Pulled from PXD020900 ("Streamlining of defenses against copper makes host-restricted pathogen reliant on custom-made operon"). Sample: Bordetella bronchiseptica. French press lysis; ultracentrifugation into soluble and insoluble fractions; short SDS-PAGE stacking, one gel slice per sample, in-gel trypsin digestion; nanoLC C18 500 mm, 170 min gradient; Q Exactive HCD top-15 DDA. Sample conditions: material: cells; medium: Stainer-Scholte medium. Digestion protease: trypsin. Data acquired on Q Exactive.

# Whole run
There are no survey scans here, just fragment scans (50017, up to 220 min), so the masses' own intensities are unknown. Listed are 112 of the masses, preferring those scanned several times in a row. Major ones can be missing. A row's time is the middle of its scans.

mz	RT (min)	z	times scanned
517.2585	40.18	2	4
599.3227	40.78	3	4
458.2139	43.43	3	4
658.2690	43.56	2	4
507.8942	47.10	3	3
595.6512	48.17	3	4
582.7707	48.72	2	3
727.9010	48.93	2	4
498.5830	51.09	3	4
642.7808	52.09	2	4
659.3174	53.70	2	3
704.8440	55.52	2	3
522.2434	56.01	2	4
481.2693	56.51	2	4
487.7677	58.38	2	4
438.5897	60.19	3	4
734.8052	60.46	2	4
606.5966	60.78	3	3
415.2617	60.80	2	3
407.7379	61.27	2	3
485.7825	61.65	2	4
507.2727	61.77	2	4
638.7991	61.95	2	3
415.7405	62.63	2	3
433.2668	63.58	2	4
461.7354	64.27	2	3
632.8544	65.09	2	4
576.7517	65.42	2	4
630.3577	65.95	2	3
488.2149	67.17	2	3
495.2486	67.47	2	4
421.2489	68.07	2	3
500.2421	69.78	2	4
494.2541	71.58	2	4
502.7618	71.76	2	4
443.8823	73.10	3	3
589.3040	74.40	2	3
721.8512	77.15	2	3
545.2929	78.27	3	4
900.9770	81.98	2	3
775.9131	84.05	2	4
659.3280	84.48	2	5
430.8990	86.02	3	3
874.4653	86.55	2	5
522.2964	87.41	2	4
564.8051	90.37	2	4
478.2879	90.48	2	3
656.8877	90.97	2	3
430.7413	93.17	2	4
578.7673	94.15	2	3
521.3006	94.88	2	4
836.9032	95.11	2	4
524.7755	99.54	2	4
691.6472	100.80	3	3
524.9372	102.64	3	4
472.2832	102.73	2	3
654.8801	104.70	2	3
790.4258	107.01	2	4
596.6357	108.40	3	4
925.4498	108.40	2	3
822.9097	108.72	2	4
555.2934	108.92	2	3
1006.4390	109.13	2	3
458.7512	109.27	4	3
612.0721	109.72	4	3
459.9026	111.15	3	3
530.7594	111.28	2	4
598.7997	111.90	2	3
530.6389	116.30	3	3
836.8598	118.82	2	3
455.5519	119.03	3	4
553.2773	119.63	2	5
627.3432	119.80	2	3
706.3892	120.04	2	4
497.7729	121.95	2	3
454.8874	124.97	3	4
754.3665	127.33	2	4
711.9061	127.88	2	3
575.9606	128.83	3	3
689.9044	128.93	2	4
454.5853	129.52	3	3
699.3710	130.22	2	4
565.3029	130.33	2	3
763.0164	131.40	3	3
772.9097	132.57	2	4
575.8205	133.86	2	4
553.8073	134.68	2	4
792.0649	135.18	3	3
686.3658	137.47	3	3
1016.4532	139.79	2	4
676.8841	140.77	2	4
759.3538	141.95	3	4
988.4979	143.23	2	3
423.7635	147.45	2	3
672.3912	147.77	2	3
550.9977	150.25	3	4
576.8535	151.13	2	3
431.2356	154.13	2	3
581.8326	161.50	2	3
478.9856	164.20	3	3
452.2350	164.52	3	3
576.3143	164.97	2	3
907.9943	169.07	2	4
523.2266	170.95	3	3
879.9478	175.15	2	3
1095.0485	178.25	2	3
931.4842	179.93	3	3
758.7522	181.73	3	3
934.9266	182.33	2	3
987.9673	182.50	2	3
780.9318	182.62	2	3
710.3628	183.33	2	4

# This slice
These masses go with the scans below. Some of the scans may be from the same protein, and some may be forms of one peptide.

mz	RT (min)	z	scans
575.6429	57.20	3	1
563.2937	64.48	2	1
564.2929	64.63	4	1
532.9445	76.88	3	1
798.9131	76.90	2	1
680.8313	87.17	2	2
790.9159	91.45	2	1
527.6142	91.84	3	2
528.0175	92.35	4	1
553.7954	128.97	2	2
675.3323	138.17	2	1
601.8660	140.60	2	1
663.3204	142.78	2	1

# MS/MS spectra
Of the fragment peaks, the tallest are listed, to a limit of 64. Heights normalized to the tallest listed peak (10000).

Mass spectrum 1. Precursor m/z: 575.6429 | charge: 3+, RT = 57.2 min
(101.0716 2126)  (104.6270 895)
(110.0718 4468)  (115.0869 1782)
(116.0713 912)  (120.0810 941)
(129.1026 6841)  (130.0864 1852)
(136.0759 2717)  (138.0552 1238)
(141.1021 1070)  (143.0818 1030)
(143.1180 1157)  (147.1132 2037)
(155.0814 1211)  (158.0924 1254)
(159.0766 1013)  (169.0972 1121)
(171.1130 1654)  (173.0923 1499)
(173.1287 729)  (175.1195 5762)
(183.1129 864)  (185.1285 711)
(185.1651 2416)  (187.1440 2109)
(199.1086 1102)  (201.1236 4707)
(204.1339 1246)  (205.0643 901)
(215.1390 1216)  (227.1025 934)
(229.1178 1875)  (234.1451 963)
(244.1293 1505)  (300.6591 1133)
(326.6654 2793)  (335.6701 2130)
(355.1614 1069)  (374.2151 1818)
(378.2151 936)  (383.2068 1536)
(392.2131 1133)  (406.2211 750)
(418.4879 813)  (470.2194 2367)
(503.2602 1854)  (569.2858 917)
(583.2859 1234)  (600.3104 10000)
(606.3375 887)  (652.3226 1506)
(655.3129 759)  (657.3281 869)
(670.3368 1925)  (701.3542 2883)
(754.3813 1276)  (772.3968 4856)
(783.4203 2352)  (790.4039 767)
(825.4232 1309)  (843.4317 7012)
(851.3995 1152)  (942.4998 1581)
Peak annotations: 101.0716: imm(Q), 110.0718: imm(H), 115.0869: int(AA-CO), 143.0818: int(AA), 143.1180: int(VA-CO), 155.0814: int(AT-H2O), 158.0924: y(1)-NH3, 171.1130: int(VA), 173.0923: int(AT), 173.1287: int(VT-CO), 175.1195: y(1), 183.1129: int(VT-H2O), 187.1440: int(TI-CO), 199.1086: int(TP), 201.1236: int(VT), 205.0643: int(M[Oxidation]G), 215.1390: int(TI), 227.1025: b(4)-NH3²⁺, 244.1293: int(AAT), 300.6591: y(5)²⁺, 326.6654: b(6)-H2O²⁺, 335.6701: b(6)²⁺, 355.1614: int(PEQ), 374.2151: y(3), 383.2068: b(7)-H2O²⁺, 392.2131: b(7)²⁺, 406.2211: b(4)-CH4SO, 470.2194: b(4), 503.2602: y(4), 569.2858: b(5), 583.2859: y(5)-NH3, 600.3104: y(5), 606.3375: b(6)-CH4SO, 652.3226: b(6)-H2O, 670.3368: b(6), 701.3542: y(6), 754.3813: y(7)-H2O, 772.3968: y(7), 783.4203: b(7), 790.4039: y(15)-NH3²⁺, 825.4232: y(8)-H2O, 843.4317: y(8), 942.4998: y(9)
What it could be:
1. KM[Oxidation]GHVTIVAATPEQAR [near certain]

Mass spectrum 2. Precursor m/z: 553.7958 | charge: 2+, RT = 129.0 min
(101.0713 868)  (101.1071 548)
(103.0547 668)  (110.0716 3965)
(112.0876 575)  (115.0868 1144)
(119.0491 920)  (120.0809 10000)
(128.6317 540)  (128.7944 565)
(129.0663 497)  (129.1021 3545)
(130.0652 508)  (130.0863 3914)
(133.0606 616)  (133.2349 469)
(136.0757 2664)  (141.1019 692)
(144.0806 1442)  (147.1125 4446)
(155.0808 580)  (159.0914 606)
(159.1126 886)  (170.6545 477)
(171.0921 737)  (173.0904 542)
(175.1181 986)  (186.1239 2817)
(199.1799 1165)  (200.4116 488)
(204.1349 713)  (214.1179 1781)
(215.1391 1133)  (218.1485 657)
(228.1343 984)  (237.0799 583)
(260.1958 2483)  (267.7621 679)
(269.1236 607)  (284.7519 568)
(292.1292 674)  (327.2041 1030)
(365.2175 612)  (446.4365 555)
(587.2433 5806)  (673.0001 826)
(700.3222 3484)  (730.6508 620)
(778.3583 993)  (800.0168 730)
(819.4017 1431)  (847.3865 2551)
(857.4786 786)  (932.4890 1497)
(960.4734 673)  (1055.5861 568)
Peak annotations: 101.0713: a(1), 101.1071: imm(K), 120.0809: imm(F), 129.1021: y(1)-H2O, 130.0863: y(1)-NH3, 147.1125: y(1), 260.1958: y(2), 700.3222: b(6), 847.3865: b(7), 960.4734: b(8)
What it could be:
1. QDQKEAFLK [toss-up]

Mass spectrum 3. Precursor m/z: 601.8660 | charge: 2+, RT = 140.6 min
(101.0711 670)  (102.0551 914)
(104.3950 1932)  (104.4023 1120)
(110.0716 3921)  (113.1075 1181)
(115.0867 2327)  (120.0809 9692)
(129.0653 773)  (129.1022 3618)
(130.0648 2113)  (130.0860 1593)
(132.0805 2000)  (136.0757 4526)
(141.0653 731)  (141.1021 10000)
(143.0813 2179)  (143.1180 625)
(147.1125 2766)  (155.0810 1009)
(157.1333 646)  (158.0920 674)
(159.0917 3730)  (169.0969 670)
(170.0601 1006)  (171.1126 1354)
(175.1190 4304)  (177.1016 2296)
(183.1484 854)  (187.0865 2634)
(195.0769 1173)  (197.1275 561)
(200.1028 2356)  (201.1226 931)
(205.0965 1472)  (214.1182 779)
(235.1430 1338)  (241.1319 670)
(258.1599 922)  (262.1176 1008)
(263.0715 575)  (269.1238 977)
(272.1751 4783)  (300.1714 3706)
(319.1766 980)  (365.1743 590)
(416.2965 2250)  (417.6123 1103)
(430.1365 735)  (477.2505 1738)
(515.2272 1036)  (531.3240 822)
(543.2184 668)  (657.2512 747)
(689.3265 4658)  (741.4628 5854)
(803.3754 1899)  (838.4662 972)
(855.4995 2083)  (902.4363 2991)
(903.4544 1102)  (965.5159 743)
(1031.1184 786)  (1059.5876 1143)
Peak annotations: -
What it could be: unknown

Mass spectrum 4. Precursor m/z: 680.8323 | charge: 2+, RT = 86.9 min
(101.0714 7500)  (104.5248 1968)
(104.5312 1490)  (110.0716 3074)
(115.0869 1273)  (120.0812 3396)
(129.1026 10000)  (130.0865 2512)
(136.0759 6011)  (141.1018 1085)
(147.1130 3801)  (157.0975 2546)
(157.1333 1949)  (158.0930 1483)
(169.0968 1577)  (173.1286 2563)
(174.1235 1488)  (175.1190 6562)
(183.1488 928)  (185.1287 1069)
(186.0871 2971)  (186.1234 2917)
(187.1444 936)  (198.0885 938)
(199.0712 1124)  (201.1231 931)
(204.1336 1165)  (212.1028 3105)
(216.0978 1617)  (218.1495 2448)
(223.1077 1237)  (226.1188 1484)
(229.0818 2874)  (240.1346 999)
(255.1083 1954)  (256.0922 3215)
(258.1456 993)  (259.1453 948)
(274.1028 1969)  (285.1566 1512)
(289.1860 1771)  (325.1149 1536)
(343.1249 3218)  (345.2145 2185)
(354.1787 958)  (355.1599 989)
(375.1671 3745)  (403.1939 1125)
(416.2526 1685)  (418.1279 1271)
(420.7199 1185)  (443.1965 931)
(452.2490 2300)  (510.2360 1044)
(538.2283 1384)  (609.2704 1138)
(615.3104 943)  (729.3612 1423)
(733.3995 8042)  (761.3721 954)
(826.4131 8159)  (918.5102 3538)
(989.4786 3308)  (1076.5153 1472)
Peak annotations: 101.0714: imm(Q), 129.1026: a(2), 130.0865: y(1)-NH3, 136.0759: imm(Y), 147.1130: y(1), 157.0975: b(2), 201.1231: y(2)-NH3, 218.1495: y(2), 285.1566: b(3), 289.1860: y(3), 354.1787: b(4)-H2O, 355.1599: b(4)-NH3, 375.1671: int(YPN), 452.2490: y(4), 538.2283: int(YPNY), 609.2704: int(PNYYA), 615.3104: y(5), 729.3612: y(6), 826.4131: y(7), 989.4786: y(8), 1076.5153: y(9)
What it could be:
1. VGQSYPNYYAAK [near certain]
Probably mixed in: GDTVIDTDEAPTK, 2+, precursor 681.32. Ions: 274.1028: b(3), 345.2145: y(3), 416.2526: y(4), 761.3721: y(7)

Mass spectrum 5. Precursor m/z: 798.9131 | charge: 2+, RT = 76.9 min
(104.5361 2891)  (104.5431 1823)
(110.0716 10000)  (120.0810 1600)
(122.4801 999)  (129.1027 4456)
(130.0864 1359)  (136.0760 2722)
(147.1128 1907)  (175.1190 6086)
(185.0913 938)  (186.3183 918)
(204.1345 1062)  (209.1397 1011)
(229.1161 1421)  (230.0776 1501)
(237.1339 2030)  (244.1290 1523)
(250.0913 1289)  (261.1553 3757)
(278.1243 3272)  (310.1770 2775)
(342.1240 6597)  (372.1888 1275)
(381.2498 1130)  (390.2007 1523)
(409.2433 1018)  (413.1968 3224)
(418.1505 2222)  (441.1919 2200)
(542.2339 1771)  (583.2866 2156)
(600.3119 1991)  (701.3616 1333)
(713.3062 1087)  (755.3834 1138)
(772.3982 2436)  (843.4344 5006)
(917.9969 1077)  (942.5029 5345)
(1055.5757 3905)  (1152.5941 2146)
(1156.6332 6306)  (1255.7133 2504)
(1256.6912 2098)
Relative to scan 1, the neutral mass is about 128.10 Da lighter. Shared peaks include scan 1's y(1), y(5), y(6), y(7), y(8) and y(9). Shifted by that mass: scan 1's b(4) to 342.1240 (b(3) here), b(5) to 441.1919 (b(4) here), b(6) to 542.2339 (b(5) here).
Peak annotations: 110.0716: imm(H), 175.1190: y(1), 209.1397: int(HV-CO), 237.1339: int(HV), 244.1290: int(AAT), 278.1243: b(3)-CH4SO, 342.1240: b(3), 413.1968: a(4), 441.1919: b(4), 542.2339: b(5), 583.2866: y(5)-NH3, 600.3119: y(5), 701.3616: y(6), 772.3982: y(7), 843.4344: y(8), 942.5029: y(9), 1055.5757: y(10), 1156.6332: y(11), 1255.7133: y(12)
What it could be:
1. M[Oxidation]GHVTIVAATPEQAR [near certain]

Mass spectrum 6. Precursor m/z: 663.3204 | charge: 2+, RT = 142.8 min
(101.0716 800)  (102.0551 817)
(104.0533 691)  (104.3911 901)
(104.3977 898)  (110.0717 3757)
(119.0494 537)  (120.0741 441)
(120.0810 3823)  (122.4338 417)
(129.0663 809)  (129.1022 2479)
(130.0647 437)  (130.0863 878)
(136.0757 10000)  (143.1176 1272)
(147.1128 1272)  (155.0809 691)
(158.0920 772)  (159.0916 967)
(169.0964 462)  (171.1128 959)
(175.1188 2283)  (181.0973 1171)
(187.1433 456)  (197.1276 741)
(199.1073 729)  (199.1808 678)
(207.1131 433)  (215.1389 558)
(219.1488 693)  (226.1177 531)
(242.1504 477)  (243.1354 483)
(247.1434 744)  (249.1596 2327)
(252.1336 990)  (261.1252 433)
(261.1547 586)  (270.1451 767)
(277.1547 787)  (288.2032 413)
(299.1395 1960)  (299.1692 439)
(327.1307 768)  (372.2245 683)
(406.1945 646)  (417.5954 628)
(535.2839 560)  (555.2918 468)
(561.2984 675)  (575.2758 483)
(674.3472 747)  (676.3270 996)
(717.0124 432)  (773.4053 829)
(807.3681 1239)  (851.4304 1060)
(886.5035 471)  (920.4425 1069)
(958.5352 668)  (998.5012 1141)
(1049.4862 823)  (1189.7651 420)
Peak annotations: 102.0551: imm(E), 104.0533: imm(M), 136.0757: imm(Y), 158.0920: y(1)-NH3, 175.1188: y(1), 249.1596: a(2), 277.1547: b(2), 406.1945: b(3), 561.2984: y(5), 676.3270: y(6), 807.3681: y(7), 920.4425: y(8), 1049.4862: y(9)
What it could be:
1. IYEIMDADTVR [near certain]

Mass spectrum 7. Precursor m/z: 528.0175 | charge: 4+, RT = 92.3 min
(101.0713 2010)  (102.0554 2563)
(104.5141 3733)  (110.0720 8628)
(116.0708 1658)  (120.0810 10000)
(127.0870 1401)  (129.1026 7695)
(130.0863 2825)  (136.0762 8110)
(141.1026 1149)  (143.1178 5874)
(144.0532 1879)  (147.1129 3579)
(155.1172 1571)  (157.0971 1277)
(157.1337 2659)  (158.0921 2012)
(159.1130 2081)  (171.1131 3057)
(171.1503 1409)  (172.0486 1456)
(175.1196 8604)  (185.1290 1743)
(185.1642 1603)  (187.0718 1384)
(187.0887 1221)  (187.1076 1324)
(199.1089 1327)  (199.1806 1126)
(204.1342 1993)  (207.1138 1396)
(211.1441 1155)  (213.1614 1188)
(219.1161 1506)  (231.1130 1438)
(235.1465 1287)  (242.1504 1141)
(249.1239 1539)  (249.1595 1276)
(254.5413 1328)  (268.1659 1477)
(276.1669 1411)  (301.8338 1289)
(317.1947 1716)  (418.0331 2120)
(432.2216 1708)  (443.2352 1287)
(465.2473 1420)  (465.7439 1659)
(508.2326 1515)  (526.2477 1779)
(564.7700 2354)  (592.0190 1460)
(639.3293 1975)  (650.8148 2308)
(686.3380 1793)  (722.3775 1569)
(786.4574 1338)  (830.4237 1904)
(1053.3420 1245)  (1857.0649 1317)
Peak annotations: 101.0713: imm(Q), 102.0554: imm(E), 110.0720: imm(H), 158.0921: y(1)-NH3, 175.1196: y(1), 242.1504: int(VAA), 317.1947: y(3), 432.2216: y(4), 508.2326: b(5)-H2O, 526.2477: b(5), 564.7700: y(10)²⁺, 639.3293: b(6), 650.8148: y(12)²⁺, 686.3380: y(13)²⁺, 830.4237: b(16)-H2O²⁺
What it could be:
1. MGHVTIVAATPEQARDDAAR [very likely]

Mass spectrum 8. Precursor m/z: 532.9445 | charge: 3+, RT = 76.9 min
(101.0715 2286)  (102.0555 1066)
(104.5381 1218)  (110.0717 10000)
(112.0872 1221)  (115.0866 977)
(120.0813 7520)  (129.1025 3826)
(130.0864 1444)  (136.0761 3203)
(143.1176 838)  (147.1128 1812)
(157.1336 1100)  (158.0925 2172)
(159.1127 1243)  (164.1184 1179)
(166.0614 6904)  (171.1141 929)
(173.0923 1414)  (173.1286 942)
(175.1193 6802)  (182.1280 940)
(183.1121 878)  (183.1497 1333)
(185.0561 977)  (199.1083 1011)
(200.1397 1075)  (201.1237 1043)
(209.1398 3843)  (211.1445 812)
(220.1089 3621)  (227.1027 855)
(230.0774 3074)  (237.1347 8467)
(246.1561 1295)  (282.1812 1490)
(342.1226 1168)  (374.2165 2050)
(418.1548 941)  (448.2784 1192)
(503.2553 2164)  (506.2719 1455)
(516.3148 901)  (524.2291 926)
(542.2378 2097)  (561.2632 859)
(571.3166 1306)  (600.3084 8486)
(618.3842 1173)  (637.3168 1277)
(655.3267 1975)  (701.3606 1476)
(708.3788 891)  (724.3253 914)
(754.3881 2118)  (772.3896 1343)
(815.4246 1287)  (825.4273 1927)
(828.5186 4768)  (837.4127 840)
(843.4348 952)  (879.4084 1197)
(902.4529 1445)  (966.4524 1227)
Same neutral mass as scan 5, in a different charge state and at about the same time. Recurring here: that scan's b(3), b(5), y(1), y(5), y(6), y(7) and y(8).
Peak annotations: 101.0715: imm(Q), 102.0555: imm(E), 110.0717: imm(H), 112.0872: imm(R-NH3), 158.0925: y(1)-NH3, 175.1193: y(1), 246.1561: y(2), 342.1226: b(3), 374.2165: y(3), 503.2553: y(4), 524.2291: b(5)-H2O, 542.2378: b(5), 600.3084: y(5), 637.3168: b(6)-H2O, 655.3267: b(6), 701.3606: y(6), 754.3881: b(7), 772.3896: y(7), 825.4273: b(8), 843.4348: y(8)
What it could be:
1. M[Oxidation]GHVTIVAATPEQAR [near certain]

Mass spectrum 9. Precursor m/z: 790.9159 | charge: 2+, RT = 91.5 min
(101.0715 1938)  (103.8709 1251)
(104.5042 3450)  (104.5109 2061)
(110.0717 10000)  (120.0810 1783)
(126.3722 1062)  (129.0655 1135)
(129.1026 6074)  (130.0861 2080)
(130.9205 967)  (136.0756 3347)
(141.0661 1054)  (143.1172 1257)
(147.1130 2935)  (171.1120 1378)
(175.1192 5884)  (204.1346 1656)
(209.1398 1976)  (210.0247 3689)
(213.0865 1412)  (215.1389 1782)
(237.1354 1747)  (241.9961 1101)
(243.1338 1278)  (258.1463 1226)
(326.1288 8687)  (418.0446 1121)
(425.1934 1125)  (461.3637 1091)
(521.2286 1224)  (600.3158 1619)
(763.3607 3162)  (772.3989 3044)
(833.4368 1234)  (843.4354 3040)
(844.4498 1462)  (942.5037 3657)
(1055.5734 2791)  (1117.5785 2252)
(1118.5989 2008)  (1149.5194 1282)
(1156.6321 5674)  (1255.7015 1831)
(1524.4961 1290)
Against scan 5, the neutral mass is about 15.99 Da lighter. Recurring here: scan 5's y(1), y(5), y(7), y(8), y(9), y(10), y(11) and y(12). Moved by the same mass: that scan's b(3) to 326.1288, b(4) to 425.1934.
Peak annotations: 101.0715: imm(Q), 110.0717: imm(H), 143.1172: int(VA-CO), 171.1120: int(VA), 175.1192: y(1), 209.1398: int(HV-CO), 215.1389: int(TI), 237.1354: int(HV), 326.1288: b(3), 425.1934: b(4), 600.3158: y(5), 772.3989: y(7), 843.4354: y(8), 942.5037: y(9), 1055.5734: y(10), 1156.6321: y(11), 1255.7015: y(12)
What it could be:
1. MGHVTIVAATPEQAR [near certain]

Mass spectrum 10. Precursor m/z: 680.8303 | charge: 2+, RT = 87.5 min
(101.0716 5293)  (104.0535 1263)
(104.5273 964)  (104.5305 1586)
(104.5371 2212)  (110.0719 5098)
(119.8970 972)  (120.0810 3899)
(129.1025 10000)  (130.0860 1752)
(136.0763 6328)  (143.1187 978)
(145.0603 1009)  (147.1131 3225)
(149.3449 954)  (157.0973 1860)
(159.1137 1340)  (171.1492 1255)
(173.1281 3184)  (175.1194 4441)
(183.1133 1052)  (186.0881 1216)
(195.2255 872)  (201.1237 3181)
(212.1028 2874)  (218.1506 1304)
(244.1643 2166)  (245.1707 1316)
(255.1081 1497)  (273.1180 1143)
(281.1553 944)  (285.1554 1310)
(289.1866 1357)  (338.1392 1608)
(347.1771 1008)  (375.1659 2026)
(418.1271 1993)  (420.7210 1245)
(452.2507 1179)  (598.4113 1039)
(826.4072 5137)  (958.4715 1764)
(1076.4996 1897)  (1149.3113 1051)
The same precursor as scan 4. Shared peaks include that scan's b(2), b(3), y(1), y(2), y(3), y(4), y(7) and y(9).
Peak annotations: 101.0716: imm(Q), 129.1025: a(2), 130.0860: y(1)-NH3, 136.0763: imm(Y), 147.1131: y(1), 157.0973: b(2), 201.1237: y(2)-NH3, 218.1506: y(2), 255.1081: int(GQS-H2O), 273.1180: int(GQS), 285.1554: b(3), 289.1866: y(3), 375.1659: int(YPN), 452.2507: y(4), 826.4072: y(7), 1076.4996: y(9)
What it could be:
1. VGQSYPNYYAAK [near certain]

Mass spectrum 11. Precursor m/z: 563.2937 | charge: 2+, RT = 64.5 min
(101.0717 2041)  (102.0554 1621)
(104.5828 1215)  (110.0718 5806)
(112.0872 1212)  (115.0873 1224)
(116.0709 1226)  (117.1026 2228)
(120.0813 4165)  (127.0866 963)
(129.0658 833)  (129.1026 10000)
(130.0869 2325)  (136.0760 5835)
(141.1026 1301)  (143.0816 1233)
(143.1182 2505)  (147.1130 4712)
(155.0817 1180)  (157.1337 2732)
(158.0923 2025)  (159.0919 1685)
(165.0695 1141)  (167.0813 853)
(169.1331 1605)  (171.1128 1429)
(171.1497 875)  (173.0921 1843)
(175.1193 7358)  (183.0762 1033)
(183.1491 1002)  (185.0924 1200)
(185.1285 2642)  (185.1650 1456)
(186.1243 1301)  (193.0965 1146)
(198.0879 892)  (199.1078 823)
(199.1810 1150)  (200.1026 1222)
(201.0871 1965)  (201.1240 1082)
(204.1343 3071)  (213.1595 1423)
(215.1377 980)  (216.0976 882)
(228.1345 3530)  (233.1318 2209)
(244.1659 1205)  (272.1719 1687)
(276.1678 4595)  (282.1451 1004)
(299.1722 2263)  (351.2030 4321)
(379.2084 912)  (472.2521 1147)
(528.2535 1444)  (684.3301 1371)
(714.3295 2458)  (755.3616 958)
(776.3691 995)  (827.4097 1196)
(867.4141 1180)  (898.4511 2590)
Peak annotations: 101.0717: imm(Q), 110.0718: imm(H), 112.0872: imm(R-NH3), 158.0923: y(1)-NH3, 159.0919: imm(W), 175.1193: y(1), 228.1345: b(2), 276.1678: y(2), 282.1451: b(3)-NH3, 299.1722: b(3), 528.2535: y(4), 714.3295: y(5), 827.4097: y(6), 898.4511: y(7)
What it could be:
1. VQAIWHDTR [near certain]

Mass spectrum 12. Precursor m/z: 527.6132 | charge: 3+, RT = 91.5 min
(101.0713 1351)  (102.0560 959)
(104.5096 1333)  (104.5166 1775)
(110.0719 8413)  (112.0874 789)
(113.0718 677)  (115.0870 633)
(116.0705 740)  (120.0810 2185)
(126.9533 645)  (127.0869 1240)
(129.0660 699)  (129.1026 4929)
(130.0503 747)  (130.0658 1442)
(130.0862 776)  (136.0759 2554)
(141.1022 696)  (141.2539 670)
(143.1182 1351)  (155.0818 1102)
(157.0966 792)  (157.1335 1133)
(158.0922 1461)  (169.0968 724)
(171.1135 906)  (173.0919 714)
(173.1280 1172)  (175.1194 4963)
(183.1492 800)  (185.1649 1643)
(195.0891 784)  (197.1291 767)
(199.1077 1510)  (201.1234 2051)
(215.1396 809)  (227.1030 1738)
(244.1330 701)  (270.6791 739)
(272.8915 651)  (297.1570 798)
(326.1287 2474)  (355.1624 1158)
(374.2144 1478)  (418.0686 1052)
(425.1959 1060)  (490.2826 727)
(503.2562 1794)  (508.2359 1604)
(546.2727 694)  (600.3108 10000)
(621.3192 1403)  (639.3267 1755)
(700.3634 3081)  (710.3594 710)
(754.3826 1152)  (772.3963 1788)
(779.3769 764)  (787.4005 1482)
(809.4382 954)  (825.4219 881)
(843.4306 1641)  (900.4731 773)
Same neutral mass as scan 9, at another charge and at about the same time. The peaks in common include scan 9's b(3), b(4), y(1), y(5), y(7) and y(8).
Peak annotations: 101.0713: imm(Q), 102.0560: imm(E), 110.0719: imm(H), 112.0874: imm(R-NH3), 143.1182: int(VA-CO), 155.0818: int(AT-H2O), 158.0922: y(1)-NH3, 171.1135: int(VA), 173.0919: int(AT), 173.1280: int(VT-CO), 175.1194: y(1), 195.0891: int(GH), 197.1291: int(TI-H2O), 199.1077: int(TP), 201.1234: int(VT), 215.1396: int(TI), 227.1030: int(PE), 326.1287: b(3), 355.1624: int(PEQ), 374.2144: y(3), 425.1959: b(4), 503.2562: y(4), 508.2359: b(5)-H2O, 600.3108: y(5), 621.3192: b(6)-H2O, 639.3267: b(6), 754.3826: y(7)-H2O, 772.3963: y(7), 809.4382: b(8), 825.4219: y(8)-H2O, 843.4306: y(8)
What it could be:
1. MGHVTIVAATPEQAR [near certain]

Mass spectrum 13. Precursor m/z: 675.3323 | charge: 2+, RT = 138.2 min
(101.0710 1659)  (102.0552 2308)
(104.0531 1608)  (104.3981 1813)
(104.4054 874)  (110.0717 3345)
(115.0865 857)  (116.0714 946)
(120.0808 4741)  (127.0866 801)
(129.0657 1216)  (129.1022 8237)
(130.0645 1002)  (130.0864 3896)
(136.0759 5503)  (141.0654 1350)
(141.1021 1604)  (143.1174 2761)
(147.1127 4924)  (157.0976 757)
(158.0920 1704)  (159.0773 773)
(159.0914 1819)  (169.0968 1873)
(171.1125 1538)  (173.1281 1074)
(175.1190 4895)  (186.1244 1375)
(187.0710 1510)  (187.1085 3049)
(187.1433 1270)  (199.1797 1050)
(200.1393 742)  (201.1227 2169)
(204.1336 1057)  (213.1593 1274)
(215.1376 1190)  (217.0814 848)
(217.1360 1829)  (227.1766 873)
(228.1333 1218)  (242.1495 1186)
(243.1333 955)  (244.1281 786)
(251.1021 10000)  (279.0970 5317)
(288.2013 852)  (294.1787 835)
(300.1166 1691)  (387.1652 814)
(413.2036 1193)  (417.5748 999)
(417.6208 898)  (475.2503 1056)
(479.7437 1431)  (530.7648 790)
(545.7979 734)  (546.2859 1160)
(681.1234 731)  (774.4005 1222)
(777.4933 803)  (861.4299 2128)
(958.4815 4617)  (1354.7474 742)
Peak annotations: 101.0710: imm(Q), 102.0552: imm(E), 129.1022: y(1)-H2O, 130.0864: y(1)-NH3, 136.0759: imm(Y), 147.1127: y(1), 251.1021: a(2), 279.0970: b(2), 300.1166: int(PSD), 413.2036: int(IPSD), 475.2503: y(4), 479.7437: y(9)²⁺, 546.2859: y(5), 774.4005: y(7), 861.4299: y(8), 958.4815: y(9)
What it could be:
1. DYIPSDIAQAEK [near certain]

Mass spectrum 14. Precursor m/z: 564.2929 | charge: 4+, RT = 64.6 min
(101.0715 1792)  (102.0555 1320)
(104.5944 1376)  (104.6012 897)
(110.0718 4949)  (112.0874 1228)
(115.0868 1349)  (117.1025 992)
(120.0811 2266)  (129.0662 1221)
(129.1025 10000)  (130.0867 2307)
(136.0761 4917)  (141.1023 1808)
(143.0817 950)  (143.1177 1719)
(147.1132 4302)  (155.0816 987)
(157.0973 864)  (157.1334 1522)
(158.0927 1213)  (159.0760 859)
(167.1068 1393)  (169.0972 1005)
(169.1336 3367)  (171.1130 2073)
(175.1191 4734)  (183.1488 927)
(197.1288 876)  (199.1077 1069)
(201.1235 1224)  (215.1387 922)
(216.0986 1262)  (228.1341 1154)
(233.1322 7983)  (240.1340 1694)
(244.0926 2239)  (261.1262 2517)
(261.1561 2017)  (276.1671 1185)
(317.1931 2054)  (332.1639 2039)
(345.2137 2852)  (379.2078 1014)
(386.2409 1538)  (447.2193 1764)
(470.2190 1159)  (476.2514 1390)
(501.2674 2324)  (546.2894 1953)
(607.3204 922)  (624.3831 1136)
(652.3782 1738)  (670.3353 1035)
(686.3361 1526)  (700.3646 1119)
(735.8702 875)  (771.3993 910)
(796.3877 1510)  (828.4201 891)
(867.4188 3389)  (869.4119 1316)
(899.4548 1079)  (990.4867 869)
Peak annotations: 101.0715: imm(Q), 102.0555: imm(E), 110.0718: imm(H), 112.0874: imm(R-NH3), 158.0927: y(1)-NH3, 175.1191: y(1), 317.1931: y(3), 470.2190: b(4), 670.3353: b(6), 686.3361: y(13)²⁺, 735.8702: y(14)²⁺
What it could be:
1. KM[Oxidation]GHVTIVAATPEQARDDAAR isolated at M+1 [very likely]

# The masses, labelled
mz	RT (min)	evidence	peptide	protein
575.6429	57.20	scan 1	KM[Oxidation]GHVTIVAATPEQAR	purK
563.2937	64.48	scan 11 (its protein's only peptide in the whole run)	VQAIWHDTR	Glutathione S-transferase (A0ABR4RH79) (rests on one peptide)
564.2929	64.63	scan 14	KM[Oxidation]GHVTIVAATPEQARDDAAR isolated at M+1	purK
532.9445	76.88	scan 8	M[Oxidation]GHVTIVAATPEQAR	purK
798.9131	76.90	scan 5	M[Oxidation]GHVTIVAATPEQAR	purK
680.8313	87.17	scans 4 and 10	VGQSYPNYYAAK	asparagine synthase (glutamine-hydrolyzing) (A0A0H3LGE1)
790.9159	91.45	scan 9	MGHVTIVAATPEQAR	purK
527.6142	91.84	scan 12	MGHVTIVAATPEQAR	purK
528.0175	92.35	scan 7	MGHVTIVAATPEQARDDAAR	purK
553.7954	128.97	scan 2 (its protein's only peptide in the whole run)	QDQKEAFLK (only a guess)	Conjugation TrbI-like protein (A0ABR4R9H2), if the peptide is right (rests on one peptide)
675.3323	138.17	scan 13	DYIPSDIAQAEK	asparagine synthase (glutamine-hydrolyzing) (A0A0H3LGE1)
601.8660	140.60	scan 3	unknown	-
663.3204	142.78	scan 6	IYEIMDADTVR	asparagine synthase (glutamine-hydrolyzing) (A0A0H3LGE1)

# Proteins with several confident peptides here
- Scans 1, 5, 7, 8, 9, 12 and 14: 4 peptides of N5-carboxyaminoimidazole ribonucleotide synthase (purK, A0A0H3LPK0). These scans cover residues 365-385 of its 396 residues.
- Scans 4, 6, 10 and 13: 3 peptides of asparagine synthase (glutamine-hydrolyzing) (BB0123, A0A0H3LGE1). These scans cover residues 344-355, 538-549 and 579-589 of its 631 residues.